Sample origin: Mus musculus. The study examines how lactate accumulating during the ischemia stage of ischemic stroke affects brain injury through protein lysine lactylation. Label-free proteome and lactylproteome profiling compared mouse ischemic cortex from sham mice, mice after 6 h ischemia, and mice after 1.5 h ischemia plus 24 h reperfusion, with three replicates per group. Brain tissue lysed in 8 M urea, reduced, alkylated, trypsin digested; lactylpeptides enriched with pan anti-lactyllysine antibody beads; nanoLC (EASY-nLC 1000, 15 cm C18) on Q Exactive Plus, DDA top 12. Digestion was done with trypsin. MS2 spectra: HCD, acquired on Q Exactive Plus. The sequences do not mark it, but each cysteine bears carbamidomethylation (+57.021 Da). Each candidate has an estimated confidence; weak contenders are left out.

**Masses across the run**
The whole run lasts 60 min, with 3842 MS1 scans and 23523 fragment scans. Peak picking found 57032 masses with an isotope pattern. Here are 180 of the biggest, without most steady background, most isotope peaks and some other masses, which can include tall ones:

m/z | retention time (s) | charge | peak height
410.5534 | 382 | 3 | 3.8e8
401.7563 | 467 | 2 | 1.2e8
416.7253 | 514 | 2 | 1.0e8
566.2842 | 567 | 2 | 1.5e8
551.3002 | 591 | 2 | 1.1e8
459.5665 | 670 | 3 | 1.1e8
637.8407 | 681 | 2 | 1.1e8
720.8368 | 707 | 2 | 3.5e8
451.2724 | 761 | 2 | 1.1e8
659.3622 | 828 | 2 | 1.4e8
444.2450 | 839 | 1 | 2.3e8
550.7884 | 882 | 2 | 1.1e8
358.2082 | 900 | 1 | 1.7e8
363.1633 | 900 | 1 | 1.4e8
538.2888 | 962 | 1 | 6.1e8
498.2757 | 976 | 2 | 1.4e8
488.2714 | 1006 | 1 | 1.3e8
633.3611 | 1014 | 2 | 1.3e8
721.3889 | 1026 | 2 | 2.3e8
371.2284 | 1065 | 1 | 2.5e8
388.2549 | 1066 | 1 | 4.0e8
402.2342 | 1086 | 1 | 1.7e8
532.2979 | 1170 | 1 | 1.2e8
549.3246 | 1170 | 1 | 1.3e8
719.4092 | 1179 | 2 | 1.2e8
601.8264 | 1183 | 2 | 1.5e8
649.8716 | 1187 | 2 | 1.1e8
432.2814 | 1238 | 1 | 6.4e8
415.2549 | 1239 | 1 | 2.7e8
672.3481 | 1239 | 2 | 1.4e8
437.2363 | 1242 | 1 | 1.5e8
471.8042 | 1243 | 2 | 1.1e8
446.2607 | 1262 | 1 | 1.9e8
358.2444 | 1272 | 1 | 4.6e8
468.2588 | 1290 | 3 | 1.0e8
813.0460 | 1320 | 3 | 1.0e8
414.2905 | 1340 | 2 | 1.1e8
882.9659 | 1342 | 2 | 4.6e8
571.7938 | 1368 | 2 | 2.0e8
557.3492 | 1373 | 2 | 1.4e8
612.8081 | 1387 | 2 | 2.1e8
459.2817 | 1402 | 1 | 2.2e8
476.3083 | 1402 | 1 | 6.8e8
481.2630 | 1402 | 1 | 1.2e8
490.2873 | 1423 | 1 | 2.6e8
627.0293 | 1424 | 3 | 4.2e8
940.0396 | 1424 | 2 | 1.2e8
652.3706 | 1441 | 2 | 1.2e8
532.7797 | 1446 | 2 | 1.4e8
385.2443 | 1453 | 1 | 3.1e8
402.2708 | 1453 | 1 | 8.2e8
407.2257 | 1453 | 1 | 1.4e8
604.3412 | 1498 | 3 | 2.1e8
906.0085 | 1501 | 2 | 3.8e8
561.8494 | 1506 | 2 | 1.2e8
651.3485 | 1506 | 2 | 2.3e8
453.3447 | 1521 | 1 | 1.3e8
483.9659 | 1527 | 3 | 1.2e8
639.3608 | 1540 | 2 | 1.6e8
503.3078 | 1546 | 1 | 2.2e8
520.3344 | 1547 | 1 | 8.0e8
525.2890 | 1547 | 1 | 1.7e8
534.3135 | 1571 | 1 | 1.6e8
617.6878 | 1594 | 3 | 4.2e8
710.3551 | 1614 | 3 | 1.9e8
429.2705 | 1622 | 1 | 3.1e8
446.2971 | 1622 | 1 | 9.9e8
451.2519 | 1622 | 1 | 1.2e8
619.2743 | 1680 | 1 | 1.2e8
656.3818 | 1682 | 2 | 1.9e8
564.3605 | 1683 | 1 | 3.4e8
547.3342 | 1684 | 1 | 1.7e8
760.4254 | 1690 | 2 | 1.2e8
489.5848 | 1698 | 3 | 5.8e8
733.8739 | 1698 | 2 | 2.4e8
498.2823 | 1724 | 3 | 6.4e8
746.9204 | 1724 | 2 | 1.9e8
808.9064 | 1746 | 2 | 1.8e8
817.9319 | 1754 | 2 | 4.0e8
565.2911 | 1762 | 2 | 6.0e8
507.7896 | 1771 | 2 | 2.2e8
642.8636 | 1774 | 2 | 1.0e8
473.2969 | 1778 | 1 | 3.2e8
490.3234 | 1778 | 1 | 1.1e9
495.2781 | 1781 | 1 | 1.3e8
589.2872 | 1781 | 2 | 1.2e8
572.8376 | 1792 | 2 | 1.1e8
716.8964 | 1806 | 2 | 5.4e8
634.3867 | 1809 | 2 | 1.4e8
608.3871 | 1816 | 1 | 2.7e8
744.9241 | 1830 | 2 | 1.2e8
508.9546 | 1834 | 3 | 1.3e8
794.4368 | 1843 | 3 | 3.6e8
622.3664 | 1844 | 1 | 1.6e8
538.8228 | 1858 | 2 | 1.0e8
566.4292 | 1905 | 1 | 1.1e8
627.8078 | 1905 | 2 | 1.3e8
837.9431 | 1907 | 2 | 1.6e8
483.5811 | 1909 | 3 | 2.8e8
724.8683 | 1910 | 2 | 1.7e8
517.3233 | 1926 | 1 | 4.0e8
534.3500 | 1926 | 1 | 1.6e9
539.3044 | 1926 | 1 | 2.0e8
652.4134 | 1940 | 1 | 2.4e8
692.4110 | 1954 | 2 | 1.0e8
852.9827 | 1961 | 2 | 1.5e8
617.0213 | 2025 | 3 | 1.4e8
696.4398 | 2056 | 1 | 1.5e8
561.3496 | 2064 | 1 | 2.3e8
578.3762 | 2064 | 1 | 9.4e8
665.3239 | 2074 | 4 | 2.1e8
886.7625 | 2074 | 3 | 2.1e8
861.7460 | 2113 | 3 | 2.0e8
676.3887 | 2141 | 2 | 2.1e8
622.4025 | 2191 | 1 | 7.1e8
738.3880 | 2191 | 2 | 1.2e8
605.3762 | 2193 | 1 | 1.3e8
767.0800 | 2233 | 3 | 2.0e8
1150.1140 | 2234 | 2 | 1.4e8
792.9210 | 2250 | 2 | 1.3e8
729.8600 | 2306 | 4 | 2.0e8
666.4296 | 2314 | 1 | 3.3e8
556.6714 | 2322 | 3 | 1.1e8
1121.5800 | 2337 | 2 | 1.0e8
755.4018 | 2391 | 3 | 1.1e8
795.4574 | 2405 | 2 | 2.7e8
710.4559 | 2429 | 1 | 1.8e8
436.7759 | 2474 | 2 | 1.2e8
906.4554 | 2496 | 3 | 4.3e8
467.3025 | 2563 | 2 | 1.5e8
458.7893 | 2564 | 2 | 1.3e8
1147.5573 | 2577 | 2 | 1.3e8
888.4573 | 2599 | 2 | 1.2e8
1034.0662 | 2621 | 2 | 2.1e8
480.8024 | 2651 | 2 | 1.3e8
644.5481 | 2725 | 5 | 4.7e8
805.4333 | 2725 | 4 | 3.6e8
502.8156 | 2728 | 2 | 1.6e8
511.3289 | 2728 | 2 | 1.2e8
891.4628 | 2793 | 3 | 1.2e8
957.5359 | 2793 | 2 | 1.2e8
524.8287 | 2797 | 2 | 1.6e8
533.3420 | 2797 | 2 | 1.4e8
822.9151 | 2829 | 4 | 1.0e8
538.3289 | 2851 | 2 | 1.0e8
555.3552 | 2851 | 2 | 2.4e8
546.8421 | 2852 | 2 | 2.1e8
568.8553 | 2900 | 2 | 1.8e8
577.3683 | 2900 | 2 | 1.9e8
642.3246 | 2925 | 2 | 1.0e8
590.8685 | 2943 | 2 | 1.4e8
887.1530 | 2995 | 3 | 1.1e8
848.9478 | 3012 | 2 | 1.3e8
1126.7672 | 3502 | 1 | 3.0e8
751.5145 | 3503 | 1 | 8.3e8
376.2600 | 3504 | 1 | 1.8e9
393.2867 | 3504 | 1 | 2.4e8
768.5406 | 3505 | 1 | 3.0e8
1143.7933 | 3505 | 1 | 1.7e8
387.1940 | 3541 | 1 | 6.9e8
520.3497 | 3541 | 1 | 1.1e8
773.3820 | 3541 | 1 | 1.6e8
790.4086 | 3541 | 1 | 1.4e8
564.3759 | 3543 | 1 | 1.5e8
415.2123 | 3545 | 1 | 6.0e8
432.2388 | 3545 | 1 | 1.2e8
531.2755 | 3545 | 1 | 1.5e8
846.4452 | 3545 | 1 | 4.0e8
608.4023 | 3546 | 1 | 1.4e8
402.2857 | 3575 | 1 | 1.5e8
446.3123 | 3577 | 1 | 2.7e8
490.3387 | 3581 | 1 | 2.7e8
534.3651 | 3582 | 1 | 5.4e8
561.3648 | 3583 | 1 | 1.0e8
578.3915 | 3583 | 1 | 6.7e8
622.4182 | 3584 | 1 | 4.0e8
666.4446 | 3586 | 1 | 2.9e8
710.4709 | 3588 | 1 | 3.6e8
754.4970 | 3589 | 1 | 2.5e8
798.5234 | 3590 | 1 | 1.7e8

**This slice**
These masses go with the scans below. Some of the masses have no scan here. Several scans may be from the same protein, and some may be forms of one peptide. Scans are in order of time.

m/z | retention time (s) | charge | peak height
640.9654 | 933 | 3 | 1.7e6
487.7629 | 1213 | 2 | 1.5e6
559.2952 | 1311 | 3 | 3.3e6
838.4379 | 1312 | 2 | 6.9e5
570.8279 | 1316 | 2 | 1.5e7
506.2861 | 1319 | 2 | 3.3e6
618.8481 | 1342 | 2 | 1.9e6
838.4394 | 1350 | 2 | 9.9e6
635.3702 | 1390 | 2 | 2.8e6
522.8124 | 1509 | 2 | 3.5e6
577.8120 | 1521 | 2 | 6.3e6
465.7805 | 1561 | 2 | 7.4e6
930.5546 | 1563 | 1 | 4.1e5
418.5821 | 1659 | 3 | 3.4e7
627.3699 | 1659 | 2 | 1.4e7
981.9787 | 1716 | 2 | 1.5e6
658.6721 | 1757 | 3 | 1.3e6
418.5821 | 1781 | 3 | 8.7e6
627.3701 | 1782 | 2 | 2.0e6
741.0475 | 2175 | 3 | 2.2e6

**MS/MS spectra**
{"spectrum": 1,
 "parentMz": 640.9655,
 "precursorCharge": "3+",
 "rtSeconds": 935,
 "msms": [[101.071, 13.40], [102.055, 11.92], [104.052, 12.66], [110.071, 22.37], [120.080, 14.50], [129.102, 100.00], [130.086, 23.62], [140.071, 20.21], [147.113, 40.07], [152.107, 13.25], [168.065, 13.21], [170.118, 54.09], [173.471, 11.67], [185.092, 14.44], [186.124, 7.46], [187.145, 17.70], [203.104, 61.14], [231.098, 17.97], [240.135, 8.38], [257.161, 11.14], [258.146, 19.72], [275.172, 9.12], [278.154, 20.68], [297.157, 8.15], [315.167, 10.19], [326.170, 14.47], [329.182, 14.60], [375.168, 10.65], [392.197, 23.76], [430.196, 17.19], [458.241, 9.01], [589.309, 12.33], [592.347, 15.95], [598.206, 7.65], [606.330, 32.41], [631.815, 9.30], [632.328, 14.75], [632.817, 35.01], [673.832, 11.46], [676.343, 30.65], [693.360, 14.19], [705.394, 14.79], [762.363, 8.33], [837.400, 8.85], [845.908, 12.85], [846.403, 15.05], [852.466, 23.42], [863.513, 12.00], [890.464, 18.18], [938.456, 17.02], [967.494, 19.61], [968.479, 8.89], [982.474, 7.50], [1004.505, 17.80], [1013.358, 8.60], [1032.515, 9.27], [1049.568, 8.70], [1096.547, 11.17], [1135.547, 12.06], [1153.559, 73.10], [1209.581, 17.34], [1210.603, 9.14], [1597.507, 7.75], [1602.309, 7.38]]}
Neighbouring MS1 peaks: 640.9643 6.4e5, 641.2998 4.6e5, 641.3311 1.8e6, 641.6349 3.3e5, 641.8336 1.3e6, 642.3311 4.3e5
Peptide: TEDTQHCGEGK[+86.0368]GFLQK
Confidence: high
Other candidates: n/a
From: Sodium-coupled neutral amino acid transporter 3 (Slc38a3, Q9DCP2)
Peak labels: 147.113 -> y1 | 275.172 -> y2 | 592.347 -> y5 | 863.513 -> y7 | 1049.568 -> y9 | 1209.581 -> y10 | 673.832 -> y11^2+ | 845.908 -> y14^2+ | 231.098 -> b2 | 129.102 -> y1-18 | 130.086 -> y1-17 | 257.161 -> y2-18 | 258.146 -> y2-17 | 203.104 -> a2 | 329.182 -> int GK[+86.0368]G | 101.071 -> immonium Q | 102.055 -> immonium E | 110.071 -> immonium H | 120.080 -> immonium F | 846.403 -> y14^2+ iso1

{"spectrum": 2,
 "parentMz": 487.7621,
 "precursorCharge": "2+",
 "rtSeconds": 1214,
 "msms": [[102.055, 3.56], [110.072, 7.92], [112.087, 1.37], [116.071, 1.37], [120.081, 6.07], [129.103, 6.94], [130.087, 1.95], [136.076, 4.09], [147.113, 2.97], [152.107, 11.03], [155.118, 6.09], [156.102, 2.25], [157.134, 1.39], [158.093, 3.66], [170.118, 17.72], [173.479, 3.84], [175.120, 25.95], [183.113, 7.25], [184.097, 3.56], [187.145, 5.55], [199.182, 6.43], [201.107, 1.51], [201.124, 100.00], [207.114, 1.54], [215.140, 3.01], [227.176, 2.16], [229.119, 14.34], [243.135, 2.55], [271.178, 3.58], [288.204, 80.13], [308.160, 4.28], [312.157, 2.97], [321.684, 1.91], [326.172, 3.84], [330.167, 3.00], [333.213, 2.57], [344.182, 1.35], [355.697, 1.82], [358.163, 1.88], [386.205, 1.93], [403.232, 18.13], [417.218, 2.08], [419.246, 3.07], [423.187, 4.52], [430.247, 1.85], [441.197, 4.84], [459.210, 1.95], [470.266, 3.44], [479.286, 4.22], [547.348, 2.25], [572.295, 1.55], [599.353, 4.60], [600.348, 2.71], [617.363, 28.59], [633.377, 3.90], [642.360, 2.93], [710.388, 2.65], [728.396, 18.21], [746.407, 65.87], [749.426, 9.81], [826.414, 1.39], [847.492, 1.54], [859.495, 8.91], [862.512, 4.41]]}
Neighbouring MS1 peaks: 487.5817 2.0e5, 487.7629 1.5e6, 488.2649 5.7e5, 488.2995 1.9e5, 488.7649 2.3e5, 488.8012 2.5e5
Peptide: DLEK[+86.0368]DIR
Confidence: high
Other candidates: n/a
From: Annexin A7 (Anxa7, Q07076)
Peak labels: 175.120 -> y1 | 288.204 -> y2 | 403.232 -> y3 | 617.363 -> y4 | 746.407 -> y5 | 859.495 -> y6 | 430.247 -> y6^2+ | 229.119 -> b2 | 358.163 -> b3 | 572.295 -> b4 | 158.093 -> y1-17 | 271.178 -> y2-17 | 386.205 -> y3-17 | 599.353 -> y4-18 | 728.396 -> y5-18 | 201.124 -> a2 | 330.167 -> a3 | 215.140 -> int LE-28 | 243.135 -> int LE | 326.172 -> int EK[+86.0368]-18 | 344.182 -> int EK[+86.0368] | 441.197 -> int EK[+86.0368]D-18 | 459.210 -> int EK[+86.0368]D | 102.055 -> immonium E | 112.087 -> immonium R-17

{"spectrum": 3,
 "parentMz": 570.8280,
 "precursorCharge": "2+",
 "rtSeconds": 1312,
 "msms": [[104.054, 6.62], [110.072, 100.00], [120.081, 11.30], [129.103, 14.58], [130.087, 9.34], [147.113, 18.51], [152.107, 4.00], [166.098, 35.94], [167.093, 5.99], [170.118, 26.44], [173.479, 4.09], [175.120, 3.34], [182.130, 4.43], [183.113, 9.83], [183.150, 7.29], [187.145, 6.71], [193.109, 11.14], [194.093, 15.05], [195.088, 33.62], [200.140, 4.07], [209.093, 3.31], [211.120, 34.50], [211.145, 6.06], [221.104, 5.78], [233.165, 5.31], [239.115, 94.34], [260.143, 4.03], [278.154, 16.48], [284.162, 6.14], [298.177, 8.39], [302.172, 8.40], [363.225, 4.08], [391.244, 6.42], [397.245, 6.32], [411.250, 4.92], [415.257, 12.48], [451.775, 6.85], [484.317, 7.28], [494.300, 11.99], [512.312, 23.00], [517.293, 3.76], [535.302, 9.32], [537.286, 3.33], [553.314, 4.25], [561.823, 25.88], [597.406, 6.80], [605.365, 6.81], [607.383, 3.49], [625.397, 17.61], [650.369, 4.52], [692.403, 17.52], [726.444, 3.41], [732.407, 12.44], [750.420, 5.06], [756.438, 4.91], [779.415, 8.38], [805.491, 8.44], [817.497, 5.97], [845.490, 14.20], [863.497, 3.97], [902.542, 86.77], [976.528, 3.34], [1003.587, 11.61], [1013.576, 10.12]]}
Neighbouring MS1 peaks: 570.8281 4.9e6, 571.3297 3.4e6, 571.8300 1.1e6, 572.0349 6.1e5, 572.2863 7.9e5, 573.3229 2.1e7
Peptide: HTPLSK[+86.0368]LMK
Confidence: high
Other candidates: n/a
From: Small ubiquitin-related modifier 3 (Sumo3, Q9Z172) (or a close relative)
Peak labels: 147.113 -> y1 | 278.154 -> y2 | 391.244 -> y3 | 605.365 -> y4 | 692.403 -> y5 | 805.491 -> y6 | 902.542 -> y7 | 451.775 -> y7^2+ | 1003.587 -> y8 | 239.115 -> b2 | 750.420 -> b6 | 863.497 -> b7 | 129.103 -> y1-18 | 130.087 -> y1-17 | 260.143 -> y2-18 | 221.104 -> b2-18 | 732.407 -> b6-18 | 845.490 -> b7-18 | 976.528 -> b8-18 | 211.120 -> a2 | 561.823 -> precursor-18^2+ | 183.150 -> int PL-28 | 211.145 -> int PL | 284.162 -> int SK[+86.0368]-18 | 298.177 -> int PLS | 302.172 -> int SK[+86.0368] | 397.245 -> int LSK[+86.0368]-18 | 415.257 -> int LSK[+86.0368] | 512.312 -> int PLSK[+86.0368] | 625.397 -> int PLSK[+86.0368]L | 756.438 -> int PLSK[+86.0368]LM | 104.054 -> immonium M | 110.072 -> immonium H

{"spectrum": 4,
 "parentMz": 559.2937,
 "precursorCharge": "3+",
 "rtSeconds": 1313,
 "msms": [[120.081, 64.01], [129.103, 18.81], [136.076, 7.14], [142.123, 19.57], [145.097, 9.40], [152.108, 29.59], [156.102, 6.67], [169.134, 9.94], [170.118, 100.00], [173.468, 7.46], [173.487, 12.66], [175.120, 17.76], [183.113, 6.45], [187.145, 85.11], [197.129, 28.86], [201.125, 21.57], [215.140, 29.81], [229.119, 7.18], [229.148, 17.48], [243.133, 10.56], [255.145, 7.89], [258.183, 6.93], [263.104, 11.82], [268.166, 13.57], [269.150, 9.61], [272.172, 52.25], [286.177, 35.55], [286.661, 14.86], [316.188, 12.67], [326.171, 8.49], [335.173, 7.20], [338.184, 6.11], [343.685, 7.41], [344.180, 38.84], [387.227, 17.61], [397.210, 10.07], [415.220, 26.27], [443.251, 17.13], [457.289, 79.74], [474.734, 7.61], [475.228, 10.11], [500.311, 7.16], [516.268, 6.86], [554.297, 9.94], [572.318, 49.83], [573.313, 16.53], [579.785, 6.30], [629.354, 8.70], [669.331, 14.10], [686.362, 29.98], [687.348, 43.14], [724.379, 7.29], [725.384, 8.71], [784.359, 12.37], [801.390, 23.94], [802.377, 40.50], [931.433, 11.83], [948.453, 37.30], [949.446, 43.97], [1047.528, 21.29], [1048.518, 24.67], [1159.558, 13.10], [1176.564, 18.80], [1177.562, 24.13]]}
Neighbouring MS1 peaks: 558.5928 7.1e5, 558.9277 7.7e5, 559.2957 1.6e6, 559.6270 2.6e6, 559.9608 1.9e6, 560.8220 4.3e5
Peptide: LTAK[+86.0368]EVFDNDGKPR
Confidence: high
Other candidates: n/a
From: Protein phosphatase 3 catalytic subunit alpha (Ppp3ca, P63328)
Peak labels: 175.120 -> y1 | 272.172 -> y2 | 457.289 -> y4 | 229.148 -> y4^2+ | 572.318 -> y5 | 286.661 -> y5^2+ | 686.362 -> y6 | 343.685 -> y6^2+ | 801.390 -> y7 | 948.453 -> y8 | 474.734 -> y8^2+ | 1047.528 -> y9 | 1176.564 -> y10 | 215.140 -> b2 | 286.177 -> b3 | 500.311 -> b4 | 629.354 -> b5 | 255.145 -> y2-17 | 669.331 -> y6-17 | 335.173 -> y6-17^2+ | 784.359 -> y7-17 | 931.433 -> y8-17 | 579.785 -> y10-18^2+ | 687.348 -> y11-17^2+ | 197.129 -> b2-18 | 268.166 -> b3-18 | 187.145 -> a2 | 258.183 -> a3 | 201.125 -> int EV-28 | 229.119 -> int EV | 263.104 -> int FD | 316.188 -> int K[+86.0368]E-28 | 326.171 -> int K[+86.0368]E-18 | 344.180 -> int K[+86.0368]E | 387.227 -> int TAK[+86.0368] | 397.210 -> int AK[+86.0368]E-18 | 415.220 -> int AK[+86.0368]E | 443.251 -> int K[+86.0368]EV | 516.268 -> int TAK[+86.0368]E | 120.081 -> immonium F | 1177.562 -> y10 iso1

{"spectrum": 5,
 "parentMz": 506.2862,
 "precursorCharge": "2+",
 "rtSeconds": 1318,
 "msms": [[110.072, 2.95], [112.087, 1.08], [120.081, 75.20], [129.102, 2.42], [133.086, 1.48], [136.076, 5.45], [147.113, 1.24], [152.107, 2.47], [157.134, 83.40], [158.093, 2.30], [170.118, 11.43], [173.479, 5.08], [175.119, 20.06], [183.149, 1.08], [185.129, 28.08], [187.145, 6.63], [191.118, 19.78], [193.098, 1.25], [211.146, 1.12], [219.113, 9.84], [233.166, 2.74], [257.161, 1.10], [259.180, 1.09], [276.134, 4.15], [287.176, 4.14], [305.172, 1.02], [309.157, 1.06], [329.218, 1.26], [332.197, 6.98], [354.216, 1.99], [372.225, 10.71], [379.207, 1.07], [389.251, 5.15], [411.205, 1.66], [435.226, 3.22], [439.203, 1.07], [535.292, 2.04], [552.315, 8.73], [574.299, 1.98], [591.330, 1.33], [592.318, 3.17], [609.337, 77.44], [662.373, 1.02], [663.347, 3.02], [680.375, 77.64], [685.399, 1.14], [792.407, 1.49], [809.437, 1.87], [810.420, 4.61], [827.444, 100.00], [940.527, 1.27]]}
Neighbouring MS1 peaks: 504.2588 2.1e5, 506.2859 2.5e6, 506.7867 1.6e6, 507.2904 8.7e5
Peptide: AIFAGYK[+86.0368]R
Confidence: high
Other candidates: n/a
From: Large ribosomal subunit protein eL33 (Rpl35a, O55142)
Peak labels: 175.119 -> y1 | 389.251 -> y2 | 552.315 -> y3 | 609.337 -> y4 | 305.172 -> y4^2+ | 680.375 -> y5 | 827.444 -> y6 | 940.527 -> y7 | 185.129 -> b2 | 332.197 -> b3 | 158.093 -> y1-17 | 372.225 -> y2-17 | 535.292 -> y3-17 | 591.330 -> y4-18 | 663.347 -> y5-17 | 810.420 -> y6-17 | 157.134 -> a2 | 191.118 -> int FA-28 | 219.113 -> int FA | 276.134 -> int FAG | 435.226 -> int GYK[+86.0368] | 112.087 -> immonium R-17 | 120.081 -> immonium F | 136.076 -> immonium Y

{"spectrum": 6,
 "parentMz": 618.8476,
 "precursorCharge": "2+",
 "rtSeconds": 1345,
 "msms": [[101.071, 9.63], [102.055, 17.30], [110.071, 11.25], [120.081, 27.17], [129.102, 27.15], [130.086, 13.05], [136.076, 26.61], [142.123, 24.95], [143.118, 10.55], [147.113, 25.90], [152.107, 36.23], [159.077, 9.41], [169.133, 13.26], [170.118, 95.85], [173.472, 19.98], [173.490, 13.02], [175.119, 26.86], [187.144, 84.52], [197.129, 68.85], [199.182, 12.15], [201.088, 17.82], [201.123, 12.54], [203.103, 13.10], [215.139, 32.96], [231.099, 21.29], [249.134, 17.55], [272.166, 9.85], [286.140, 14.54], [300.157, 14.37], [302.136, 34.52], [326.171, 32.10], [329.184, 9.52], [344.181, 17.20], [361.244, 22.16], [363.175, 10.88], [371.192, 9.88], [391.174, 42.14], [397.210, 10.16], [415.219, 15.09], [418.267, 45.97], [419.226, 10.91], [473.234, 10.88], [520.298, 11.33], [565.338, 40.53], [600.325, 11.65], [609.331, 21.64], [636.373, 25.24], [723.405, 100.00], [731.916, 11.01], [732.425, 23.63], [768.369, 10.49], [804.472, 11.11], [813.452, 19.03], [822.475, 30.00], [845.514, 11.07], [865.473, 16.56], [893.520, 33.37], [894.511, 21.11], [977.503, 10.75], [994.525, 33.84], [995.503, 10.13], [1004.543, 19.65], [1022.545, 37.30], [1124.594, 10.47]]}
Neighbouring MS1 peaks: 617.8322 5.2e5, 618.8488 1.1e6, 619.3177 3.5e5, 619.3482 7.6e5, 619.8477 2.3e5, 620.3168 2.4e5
Peptide: LTEAVSAFGK[+86.0368]K
Confidence: high
Other candidates: n/a
From: Protein bassoon (Bsn, O88737)
Peak labels: 147.113 -> y1 | 361.244 -> y2 | 418.267 -> y3 | 565.338 -> y4 | 636.373 -> y5 | 723.405 -> y6 | 822.475 -> y7 | 1022.545 -> y9 | 215.139 -> b2 | 344.181 -> b3 | 415.219 -> b4 | 129.102 -> y1-18 | 130.086 -> y1-17 | 1004.543 -> y9-18 | 197.129 -> b2-18 | 326.171 -> b3-18 | 397.210 -> b4-18 | 187.144 -> a2 | 159.077 -> int SA | 201.088 -> int EA | 203.103 -> int TE-28 | 231.099 -> int TE | 300.157 -> int EAV | 302.136 -> int TEA | 329.184 -> int AVSA | 419.226 -> int FGK[+86.0368] | 102.055 -> immonium E | 120.081 -> immonium F

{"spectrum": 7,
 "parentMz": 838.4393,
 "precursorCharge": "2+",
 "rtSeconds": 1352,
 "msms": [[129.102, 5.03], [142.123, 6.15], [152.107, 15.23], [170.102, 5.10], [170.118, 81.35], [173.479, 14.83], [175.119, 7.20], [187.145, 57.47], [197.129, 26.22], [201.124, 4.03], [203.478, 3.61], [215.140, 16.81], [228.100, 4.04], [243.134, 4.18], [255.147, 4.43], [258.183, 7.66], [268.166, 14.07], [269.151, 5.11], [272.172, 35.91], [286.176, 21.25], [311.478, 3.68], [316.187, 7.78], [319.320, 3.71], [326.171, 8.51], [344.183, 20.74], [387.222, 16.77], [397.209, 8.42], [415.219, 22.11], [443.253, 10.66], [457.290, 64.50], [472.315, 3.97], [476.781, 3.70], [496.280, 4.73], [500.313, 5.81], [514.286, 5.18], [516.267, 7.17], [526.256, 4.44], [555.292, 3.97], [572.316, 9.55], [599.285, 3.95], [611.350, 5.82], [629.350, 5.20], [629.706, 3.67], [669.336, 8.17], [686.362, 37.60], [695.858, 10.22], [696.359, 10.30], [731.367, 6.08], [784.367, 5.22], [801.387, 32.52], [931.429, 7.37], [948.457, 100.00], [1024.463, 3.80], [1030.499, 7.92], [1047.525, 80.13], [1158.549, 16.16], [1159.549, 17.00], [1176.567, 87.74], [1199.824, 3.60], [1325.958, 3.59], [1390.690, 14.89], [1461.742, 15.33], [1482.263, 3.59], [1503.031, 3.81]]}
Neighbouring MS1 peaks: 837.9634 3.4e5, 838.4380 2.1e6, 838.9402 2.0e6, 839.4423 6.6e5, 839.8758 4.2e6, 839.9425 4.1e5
Same neutral mass as scan 4, in a different charge state. Recurring here: that scan's y2, y4, y5, y6, y7, y8, y9 and y10.
Peptide: LTAK[+86.0368]EVFDNDGKPR
Confidence: high
Other candidates: n/a
From: Protein phosphatase 3 catalytic subunit alpha (Ppp3ca, P63328)
Peak labels: 175.119 -> y1 | 272.172 -> y2 | 457.290 -> y4 | 572.316 -> y5 | 686.362 -> y6 | 801.387 -> y7 | 948.457 -> y8 | 1047.525 -> y9 | 1176.567 -> y10 | 1390.690 -> y11 | 695.858 -> y11^2+ | 1461.742 -> y12 | 731.367 -> y12^2+ | 215.140 -> b2 | 286.176 -> b3 | 500.313 -> b4 | 629.350 -> b5 | 255.147 -> y2-17 | 555.292 -> y5-17 | 669.336 -> y6-17 | 784.367 -> y7-17 | 931.429 -> y8-17 | 1030.499 -> y9-17 | 1158.549 -> y10-18 | 1159.549 -> y10-17 | 197.129 -> b2-18 | 268.166 -> b3-18 | 187.145 -> a2 | 258.183 -> a3 | 472.315 -> a4 | 316.187 -> int K[+86.0368]E-28 | 326.171 -> int K[+86.0368]E-18 | 344.183 -> int K[+86.0368]E | 387.222 -> int TAK[+86.0368] | 397.209 -> int AK[+86.0368]E-18 | 415.219 -> int AK[+86.0368]E | 443.253 -> int K[+86.0368]EV | 514.286 -> int AK[+86.0368]EV | 516.267 -> int TAK[+86.0368]E | 696.359 -> y11^2+ iso1

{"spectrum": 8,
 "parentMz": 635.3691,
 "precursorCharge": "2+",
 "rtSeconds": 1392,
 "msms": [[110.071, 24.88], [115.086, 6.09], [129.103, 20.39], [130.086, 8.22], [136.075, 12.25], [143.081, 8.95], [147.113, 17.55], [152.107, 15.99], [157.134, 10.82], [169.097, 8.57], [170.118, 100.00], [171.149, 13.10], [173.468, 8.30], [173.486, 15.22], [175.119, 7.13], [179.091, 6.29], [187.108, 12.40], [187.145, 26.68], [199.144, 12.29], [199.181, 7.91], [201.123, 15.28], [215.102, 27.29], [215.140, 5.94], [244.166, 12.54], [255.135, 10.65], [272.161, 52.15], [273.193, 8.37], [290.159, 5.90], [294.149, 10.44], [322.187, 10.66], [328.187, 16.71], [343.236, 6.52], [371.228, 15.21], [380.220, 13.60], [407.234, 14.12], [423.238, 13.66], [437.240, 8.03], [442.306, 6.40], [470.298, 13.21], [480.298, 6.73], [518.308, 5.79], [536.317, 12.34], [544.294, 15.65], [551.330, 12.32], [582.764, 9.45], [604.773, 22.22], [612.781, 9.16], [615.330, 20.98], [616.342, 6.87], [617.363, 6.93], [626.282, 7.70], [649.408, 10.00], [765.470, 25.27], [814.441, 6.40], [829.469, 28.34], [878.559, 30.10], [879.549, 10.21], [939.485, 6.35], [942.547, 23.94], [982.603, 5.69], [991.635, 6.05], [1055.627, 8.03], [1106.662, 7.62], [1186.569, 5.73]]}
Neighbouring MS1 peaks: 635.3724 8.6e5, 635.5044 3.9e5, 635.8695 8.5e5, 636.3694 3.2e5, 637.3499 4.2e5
Peptide: VDILK[+86.0368]AHLM[+15.9949]K
Confidence: high
Other candidates: n/a
From: Protein phosphatase 3 catalytic subunit alpha (Ppp3ca, P63328)
Peak labels: 147.113 -> y1 | 294.149 -> y2 | 407.234 -> y3 | 544.294 -> y4 | 615.330 -> y5 | 829.469 -> y6 | 942.547 -> y7 | 1055.627 -> y8 | 215.102 -> b2 | 328.187 -> b3 | 129.103 -> y1-18 | 130.086 -> y1-17 | 343.236 -> y3-64 | 480.298 -> y4-64 | 551.330 -> y5-64 | 991.635 -> y8-64 | 1106.662 -> y9-64 | 187.108 -> a2 | 322.187 -> int AHL | 423.238 -> int K[+86.0368]AH | 536.317 -> int LK[+86.0368]AH | 110.071 -> immonium H

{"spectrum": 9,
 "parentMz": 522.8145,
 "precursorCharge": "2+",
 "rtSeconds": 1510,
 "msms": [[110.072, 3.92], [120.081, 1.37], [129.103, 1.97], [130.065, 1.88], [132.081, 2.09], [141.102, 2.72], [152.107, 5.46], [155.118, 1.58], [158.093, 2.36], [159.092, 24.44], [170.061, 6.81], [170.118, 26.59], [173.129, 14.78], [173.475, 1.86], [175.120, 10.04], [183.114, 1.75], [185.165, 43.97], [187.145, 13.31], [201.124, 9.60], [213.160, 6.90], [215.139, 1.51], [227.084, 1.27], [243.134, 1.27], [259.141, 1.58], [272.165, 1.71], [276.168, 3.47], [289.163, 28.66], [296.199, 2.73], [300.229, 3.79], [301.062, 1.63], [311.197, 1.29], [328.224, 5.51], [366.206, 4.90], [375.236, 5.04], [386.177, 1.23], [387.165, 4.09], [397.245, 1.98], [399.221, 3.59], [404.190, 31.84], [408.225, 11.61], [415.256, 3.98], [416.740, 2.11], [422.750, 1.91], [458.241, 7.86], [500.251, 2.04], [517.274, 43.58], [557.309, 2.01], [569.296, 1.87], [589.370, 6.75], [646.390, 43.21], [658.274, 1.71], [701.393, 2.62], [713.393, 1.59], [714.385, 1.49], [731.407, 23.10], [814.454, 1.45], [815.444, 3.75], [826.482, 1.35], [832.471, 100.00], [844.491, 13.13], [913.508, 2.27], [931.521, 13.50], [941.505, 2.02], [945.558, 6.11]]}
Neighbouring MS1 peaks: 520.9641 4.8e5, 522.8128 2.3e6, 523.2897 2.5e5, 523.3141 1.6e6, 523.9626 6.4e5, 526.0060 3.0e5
Peptide: VIWGK[+86.0368]VTR
Confidence: high
Other candidates: n/a
From: Large ribosomal subunit protein eL33 (Rpl35a, O55142)
Peak labels: 175.120 -> y1 | 276.168 -> y2 | 375.236 -> y3 | 589.370 -> y4 | 646.390 -> y5 | 832.471 -> y6 | 416.740 -> y6^2+ | 945.558 -> y7 | 213.160 -> b2 | 158.093 -> y1-17 | 259.141 -> y2-17 | 814.454 -> y6-18 | 815.444 -> y6-17 | 408.225 -> y6-17^2+ | 185.165 -> a2 | 173.129 -> int VT-28 | 183.114 -> int VT-18 | 201.124 -> int VT | 397.245 -> int K[+86.0368]VT-18 | 415.256 -> int K[+86.0368]VT | 458.241 -> int WGK[+86.0368] | 557.309 -> int WGK[+86.0368]V | 159.092 -> immonium W

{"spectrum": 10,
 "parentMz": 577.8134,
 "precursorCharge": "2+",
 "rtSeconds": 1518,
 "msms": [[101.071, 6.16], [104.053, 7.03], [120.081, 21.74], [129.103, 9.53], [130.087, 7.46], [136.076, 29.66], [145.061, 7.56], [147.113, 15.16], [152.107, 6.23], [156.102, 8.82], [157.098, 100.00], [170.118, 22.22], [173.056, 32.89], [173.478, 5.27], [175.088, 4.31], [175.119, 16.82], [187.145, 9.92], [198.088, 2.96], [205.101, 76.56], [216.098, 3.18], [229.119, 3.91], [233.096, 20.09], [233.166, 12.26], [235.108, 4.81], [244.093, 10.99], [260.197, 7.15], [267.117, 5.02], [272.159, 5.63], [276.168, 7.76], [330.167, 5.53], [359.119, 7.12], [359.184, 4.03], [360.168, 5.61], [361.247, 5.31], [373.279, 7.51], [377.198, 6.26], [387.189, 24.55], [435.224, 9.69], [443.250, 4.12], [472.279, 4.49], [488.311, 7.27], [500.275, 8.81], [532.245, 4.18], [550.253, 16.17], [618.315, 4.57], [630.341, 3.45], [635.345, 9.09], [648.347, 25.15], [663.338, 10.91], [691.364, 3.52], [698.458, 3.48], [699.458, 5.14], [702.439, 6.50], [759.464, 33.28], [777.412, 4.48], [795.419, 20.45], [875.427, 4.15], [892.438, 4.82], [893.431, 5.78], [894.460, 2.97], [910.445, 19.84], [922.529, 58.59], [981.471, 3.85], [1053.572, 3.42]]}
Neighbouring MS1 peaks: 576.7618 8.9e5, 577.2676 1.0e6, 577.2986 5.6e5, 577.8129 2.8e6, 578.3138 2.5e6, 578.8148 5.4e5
Peptide: TMYGK[+86.0368]DLIK
Confidence: high
Other candidates: n/a
From: Annexin A7 (Anxa7, Q07076)
Peak labels: 147.113 -> y1 | 260.197 -> y2 | 373.279 -> y3 | 488.311 -> y4 | 702.439 -> y5 | 759.464 -> y6 | 922.529 -> y7 | 1053.572 -> y8 | 233.096 -> b2 | 129.103 -> y1-18 | 130.087 -> y1-17 | 205.101 -> a2 | 387.189 -> int GK[+86.0368]D | 435.224 -> int YGK[+86.0368] | 443.250 -> int K[+86.0368]DL | 500.275 -> int GK[+86.0368]DL | 550.253 -> int YGK[+86.0368]D | 104.053 -> immonium M | 136.076 -> immonium Y

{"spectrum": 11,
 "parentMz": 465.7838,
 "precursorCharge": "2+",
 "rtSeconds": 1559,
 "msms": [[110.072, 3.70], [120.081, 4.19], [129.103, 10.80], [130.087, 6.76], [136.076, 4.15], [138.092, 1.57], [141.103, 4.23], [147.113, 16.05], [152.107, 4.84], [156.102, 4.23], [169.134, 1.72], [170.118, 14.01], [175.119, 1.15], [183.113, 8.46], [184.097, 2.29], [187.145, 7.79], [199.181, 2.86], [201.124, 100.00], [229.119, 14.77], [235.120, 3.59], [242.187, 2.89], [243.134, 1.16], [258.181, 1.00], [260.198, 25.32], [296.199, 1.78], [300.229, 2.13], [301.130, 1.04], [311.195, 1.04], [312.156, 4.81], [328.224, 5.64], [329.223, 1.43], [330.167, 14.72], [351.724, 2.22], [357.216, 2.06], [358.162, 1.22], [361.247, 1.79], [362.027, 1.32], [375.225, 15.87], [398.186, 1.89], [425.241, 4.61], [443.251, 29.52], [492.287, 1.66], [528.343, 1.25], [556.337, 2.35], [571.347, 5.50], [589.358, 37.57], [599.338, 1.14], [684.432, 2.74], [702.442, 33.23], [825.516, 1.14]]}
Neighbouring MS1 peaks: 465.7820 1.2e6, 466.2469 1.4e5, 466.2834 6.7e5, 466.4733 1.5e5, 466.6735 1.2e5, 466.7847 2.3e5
Peptide: DLIK[+86.0368]DLK
Confidence: high
Other candidates: n/a
From: Annexin A7 (Anxa7, Q07076) (or a close relative)
Peak labels: 147.113 -> y1 | 260.198 -> y2 | 375.225 -> y3 | 589.358 -> y4 | 702.442 -> y5 | 351.724 -> y5^2+ | 229.119 -> b2 | 556.337 -> b4 | 129.103 -> y1-18 | 130.087 -> y1-17 | 242.187 -> y2-18 | 357.216 -> y3-18 | 571.347 -> y4-18 | 684.432 -> y5-18 | 201.124 -> a2 | 528.343 -> a4 | 300.229 -> int IK[+86.0368]-28 | 328.224 -> int IK[+86.0368] | 330.167 -> int K[+86.0368]D | 443.251 -> int IK[+86.0368]D

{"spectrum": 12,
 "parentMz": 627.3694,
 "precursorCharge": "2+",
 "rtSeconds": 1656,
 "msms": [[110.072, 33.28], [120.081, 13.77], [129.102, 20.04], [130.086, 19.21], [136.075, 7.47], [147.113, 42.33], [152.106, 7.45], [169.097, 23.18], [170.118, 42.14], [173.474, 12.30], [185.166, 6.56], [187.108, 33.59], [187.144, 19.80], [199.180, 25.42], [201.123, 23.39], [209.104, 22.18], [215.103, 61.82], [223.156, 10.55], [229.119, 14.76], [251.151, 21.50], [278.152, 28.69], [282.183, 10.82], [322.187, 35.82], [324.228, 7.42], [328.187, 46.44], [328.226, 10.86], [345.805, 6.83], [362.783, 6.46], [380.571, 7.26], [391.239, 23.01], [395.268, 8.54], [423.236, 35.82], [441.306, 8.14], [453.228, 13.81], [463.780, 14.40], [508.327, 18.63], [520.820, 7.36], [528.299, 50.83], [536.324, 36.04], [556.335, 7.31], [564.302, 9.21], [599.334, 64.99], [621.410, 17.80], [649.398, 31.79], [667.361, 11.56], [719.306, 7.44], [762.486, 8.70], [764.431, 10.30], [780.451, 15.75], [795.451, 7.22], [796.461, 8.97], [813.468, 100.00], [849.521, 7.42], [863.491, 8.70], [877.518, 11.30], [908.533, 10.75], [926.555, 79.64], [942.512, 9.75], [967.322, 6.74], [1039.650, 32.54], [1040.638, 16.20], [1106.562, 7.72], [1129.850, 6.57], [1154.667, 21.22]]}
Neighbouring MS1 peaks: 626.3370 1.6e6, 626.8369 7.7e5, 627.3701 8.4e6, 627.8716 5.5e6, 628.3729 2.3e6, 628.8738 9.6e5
Compared with scan 8, this peptide measures about 16.00 Da lighter. Recurring here: scan 8's b2, b3 and y1. Shifted by that mass: that scan's y2 to 278.152, y3 to 391.239, y4 to 528.299, y5 to 599.334, y6 to 813.468.
Peptide: VDILK[+86.0368]AHLMK
Confidence: high
Other candidates: n/a
From: Protein phosphatase 3 catalytic subunit alpha (Ppp3ca, P63328)
Peak labels: 147.113 -> y1 | 278.152 -> y2 | 391.239 -> y3 | 528.299 -> y4 | 599.334 -> y5 | 813.468 -> y6 | 926.555 -> y7 | 463.780 -> y7^2+ | 1154.667 -> y9 | 215.103 -> b2 | 328.187 -> b3 | 129.102 -> y1-18 | 130.086 -> y1-17 | 187.108 -> a2 | 201.123 -> int DI-28 | 209.104 -> int AH | 223.156 -> int HL-28 | 229.119 -> int DI | 251.151 -> int HL | 322.187 -> int AHL | 328.226 -> int LK[+86.0368] | 423.236 -> int K[+86.0368]AH | 441.306 -> int ILK[+86.0368] | 453.228 -> int AHLM | 536.324 -> int LK[+86.0368]AH | 556.335 -> int DILK[+86.0368] | 110.072 -> immonium H

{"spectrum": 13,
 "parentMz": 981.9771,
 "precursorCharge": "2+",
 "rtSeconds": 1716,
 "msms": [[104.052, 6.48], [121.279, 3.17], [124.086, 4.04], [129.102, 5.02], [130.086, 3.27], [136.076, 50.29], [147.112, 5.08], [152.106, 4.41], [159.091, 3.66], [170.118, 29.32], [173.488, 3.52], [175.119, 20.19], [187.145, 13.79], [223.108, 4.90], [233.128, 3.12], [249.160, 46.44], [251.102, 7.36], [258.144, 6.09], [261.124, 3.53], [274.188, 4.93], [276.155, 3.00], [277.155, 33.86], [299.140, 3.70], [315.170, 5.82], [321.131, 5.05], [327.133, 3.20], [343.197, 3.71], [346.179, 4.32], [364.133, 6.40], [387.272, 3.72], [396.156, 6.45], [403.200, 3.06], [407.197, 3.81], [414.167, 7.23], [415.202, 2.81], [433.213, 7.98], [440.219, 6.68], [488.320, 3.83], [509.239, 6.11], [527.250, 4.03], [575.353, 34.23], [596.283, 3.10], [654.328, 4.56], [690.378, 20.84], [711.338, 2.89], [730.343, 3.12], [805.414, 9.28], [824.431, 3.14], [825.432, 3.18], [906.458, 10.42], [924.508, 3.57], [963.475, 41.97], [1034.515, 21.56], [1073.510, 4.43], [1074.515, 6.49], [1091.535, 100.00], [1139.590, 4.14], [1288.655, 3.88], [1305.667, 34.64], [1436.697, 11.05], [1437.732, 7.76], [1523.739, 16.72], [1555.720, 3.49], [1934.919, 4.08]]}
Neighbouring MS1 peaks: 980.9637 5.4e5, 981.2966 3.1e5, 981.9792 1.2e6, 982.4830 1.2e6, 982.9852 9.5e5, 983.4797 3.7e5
Peptide: LYYSMK[+86.0368]GAGTDDSTLVR
Confidence: high
Other candidates: n/a
From: Annexin A7 (Anxa7, Q07076)
Peak labels: 175.119 -> y1 | 274.188 -> y2 | 387.272 -> y3 | 488.320 -> y4 | 575.353 -> y5 | 690.378 -> y6 | 805.414 -> y7 | 906.458 -> y8 | 963.475 -> y9 | 1034.515 -> y10 | 1091.535 -> y11 | 1305.667 -> y12 | 1436.697 -> y13 | 1523.739 -> y14 | 277.155 -> b2 | 440.219 -> b3 | 527.250 -> b4 | 1074.515 -> y11-17 | 509.239 -> b4-18 | 249.160 -> a2 | 223.108 -> int YS-28 | 251.102 -> int YS | 299.140 -> int YY-28 | 327.133 -> int YY | 343.197 -> int K[+86.0368]GA | 346.179 -> int MK[+86.0368] | 396.156 -> int YYS-18 | 403.200 -> int MK[+86.0368]G | 414.167 -> int YYS | 415.202 -> int SMK[+86.0368]-18 | 433.213 -> int SMK[+86.0368] | 104.052 -> immonium M | 136.076 -> immonium Y

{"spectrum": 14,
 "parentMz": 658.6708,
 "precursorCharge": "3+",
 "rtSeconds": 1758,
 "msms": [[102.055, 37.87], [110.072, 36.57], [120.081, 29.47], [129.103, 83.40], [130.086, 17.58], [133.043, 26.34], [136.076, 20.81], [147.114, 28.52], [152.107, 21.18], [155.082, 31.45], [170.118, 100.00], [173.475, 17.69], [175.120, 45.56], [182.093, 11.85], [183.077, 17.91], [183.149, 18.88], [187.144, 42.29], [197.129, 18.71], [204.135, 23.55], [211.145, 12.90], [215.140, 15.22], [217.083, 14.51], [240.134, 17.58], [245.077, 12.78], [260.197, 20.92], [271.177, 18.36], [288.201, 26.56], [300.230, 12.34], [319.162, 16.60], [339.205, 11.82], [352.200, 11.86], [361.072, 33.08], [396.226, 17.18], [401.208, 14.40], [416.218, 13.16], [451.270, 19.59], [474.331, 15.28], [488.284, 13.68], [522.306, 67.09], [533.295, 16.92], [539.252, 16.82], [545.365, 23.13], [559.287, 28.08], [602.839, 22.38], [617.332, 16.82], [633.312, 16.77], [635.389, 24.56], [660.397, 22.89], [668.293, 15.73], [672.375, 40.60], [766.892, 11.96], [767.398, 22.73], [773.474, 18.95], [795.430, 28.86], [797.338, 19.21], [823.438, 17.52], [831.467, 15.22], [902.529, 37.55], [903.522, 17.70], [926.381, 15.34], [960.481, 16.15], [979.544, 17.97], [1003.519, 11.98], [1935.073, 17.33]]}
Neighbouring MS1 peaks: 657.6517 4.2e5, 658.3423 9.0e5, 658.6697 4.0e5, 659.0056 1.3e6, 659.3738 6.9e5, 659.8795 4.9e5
Peptide: QAELDEEEKEIDAK[+86.0368]LK
Confidence: high
Other candidates: n/a
From: Protein bassoon (Bsn, O88737)
Peak labels: 147.114 -> y1 | 260.197 -> y2 | 474.331 -> y3 | 545.365 -> y4 | 660.397 -> y5 | 773.474 -> y6 | 902.529 -> y7 | 766.892 -> y12^2+ | 823.438 -> y13^2+ | 129.103 -> y1-18 | 130.086 -> y1-17 | 182.093 -> b2-18 | 183.077 -> b2-17 | 539.252 -> b5-18 | 668.293 -> b6-18 | 797.338 -> b7-18 | 926.381 -> b8-18 | 401.208 -> int DAK[+86.0368] | 102.055 -> immonium E

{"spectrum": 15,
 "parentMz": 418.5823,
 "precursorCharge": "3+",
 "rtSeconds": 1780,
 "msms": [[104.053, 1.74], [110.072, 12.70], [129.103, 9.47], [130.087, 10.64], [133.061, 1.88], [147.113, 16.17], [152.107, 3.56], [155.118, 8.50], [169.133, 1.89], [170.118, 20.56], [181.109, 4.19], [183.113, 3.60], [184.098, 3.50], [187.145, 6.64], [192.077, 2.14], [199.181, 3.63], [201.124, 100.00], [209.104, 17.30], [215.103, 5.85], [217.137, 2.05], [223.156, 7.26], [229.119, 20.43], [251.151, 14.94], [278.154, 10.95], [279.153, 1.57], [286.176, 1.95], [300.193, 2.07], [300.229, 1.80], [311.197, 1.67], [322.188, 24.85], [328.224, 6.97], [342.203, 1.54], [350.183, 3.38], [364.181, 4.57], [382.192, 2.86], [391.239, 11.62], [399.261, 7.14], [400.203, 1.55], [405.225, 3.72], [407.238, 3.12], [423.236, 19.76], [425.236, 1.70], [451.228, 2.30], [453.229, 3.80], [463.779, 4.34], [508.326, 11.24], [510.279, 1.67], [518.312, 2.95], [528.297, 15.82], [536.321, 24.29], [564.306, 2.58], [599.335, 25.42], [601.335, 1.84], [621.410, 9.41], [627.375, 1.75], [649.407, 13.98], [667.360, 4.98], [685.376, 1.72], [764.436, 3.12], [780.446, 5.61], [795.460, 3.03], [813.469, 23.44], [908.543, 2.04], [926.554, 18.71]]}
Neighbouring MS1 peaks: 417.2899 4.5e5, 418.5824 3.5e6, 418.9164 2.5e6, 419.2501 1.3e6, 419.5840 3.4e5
Same neutral mass as scan 12, in a different charge state, but 2 min later. Shared peaks include that scan's y1, y2, y3, y4, y5, y6, y7 and y7^2+.
Peptide: VDILK[+86.0368]AHLMK
Confidence: high
Other candidates: n/a
From: Protein phosphatase 3 catalytic subunit alpha (Ppp3ca, P63328)
Peak labels: 147.113 -> y1 | 278.154 -> y2 | 391.239 -> y3 | 528.297 -> y4 | 599.335 -> y5 | 813.469 -> y6 | 407.238 -> y6^2+ | 926.554 -> y7 | 463.779 -> y7^2+ | 215.103 -> b2 | 129.103 -> y1-18 | 130.087 -> y1-17 | 300.193 -> a3 | 627.375 -> precursor^2+ | 322.188 -> int AHL | 342.203 -> int DIL | 382.192 -> int HLM | 399.261 -> int LK[+86.0368]A | 423.236 -> int K[+86.0368]AH | 453.229 -> int AHLM | 536.321 -> int LK[+86.0368]AH | 104.053 -> immonium M | 110.072 -> immonium H

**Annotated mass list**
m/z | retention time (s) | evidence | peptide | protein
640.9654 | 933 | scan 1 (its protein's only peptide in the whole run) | TEDTQHCGEGK[+86.0368]GFLQK | Slc38a3 (rests on one peptide)
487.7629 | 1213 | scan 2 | DLEK[+86.0368]DIR | Anxa7
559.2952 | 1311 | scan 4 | LTAK[+86.0368]EVFDNDGKPR | Ppp3ca
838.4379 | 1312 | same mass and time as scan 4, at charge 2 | LTAK[+86.0368]EVFDNDGKPR | Ppp3ca
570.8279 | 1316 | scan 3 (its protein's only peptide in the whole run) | HTPLSK[+86.0368]LMK | Sumo3 (or a close relative) (rests on one peptide)
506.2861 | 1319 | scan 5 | AIFAGYK[+86.0368]R | Rpl35a
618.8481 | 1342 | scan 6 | LTEAVSAFGK[+86.0368]K | Bsn
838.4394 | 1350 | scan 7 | LTAK[+86.0368]EVFDNDGKPR | Ppp3ca
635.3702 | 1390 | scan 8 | VDILK[+86.0368]AHLM[+15.9949]K | Ppp3ca
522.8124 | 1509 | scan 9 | VIWGK[+86.0368]VTR | Rpl35a
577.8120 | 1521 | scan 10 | TMYGK[+86.0368]DLIK | Anxa7
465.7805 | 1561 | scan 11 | DLIK[+86.0368]DLK | Anxa7 (or a close relative)
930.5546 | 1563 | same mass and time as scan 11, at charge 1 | DLIK[+86.0368]DLK | Anxa7 (or a close relative)
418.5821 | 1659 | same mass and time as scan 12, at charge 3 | VDILK[+86.0368]AHLMK | Ppp3ca
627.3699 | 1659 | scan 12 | VDILK[+86.0368]AHLMK | Ppp3ca
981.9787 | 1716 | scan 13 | LYYSMK[+86.0368]GAGTDDSTLVR | Anxa7
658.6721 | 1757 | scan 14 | QAELDEEEKEIDAK[+86.0368]LK | Bsn
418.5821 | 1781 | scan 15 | VDILK[+86.0368]AHLMK | Ppp3ca
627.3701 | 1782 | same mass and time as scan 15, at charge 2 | VDILK[+86.0368]AHLMK | Ppp3ca
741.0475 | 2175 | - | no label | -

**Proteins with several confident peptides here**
- Scans 2, 10, 11 and 13: 4 peptides of Annexin A7 (Anxa7, Q07076). These scans cover residues 204-215, 281-287 and 400-416 of its 463 residues. 1 of the peptides could also come from a close relative.
- Scans 4, 7, 8, 12 and 15: 2 peptides of Protein phosphatase 3 catalytic subunit alpha (Ppp3ca, P63328). These scans cover residues 29-52 of its 521 residues.
- Scans 5 and 9: 2 peptides of Large ribosomal subunit protein eL33 (Rpl35a, O55142). These scans cover residues 9-16 and 69-76 of its 110 residues.
- Scans 6 and 14: 2 peptides of Protein bassoon (Bsn, O88737). These scans cover residues 2971-2986 and 3927-3937 of its 3942 residues.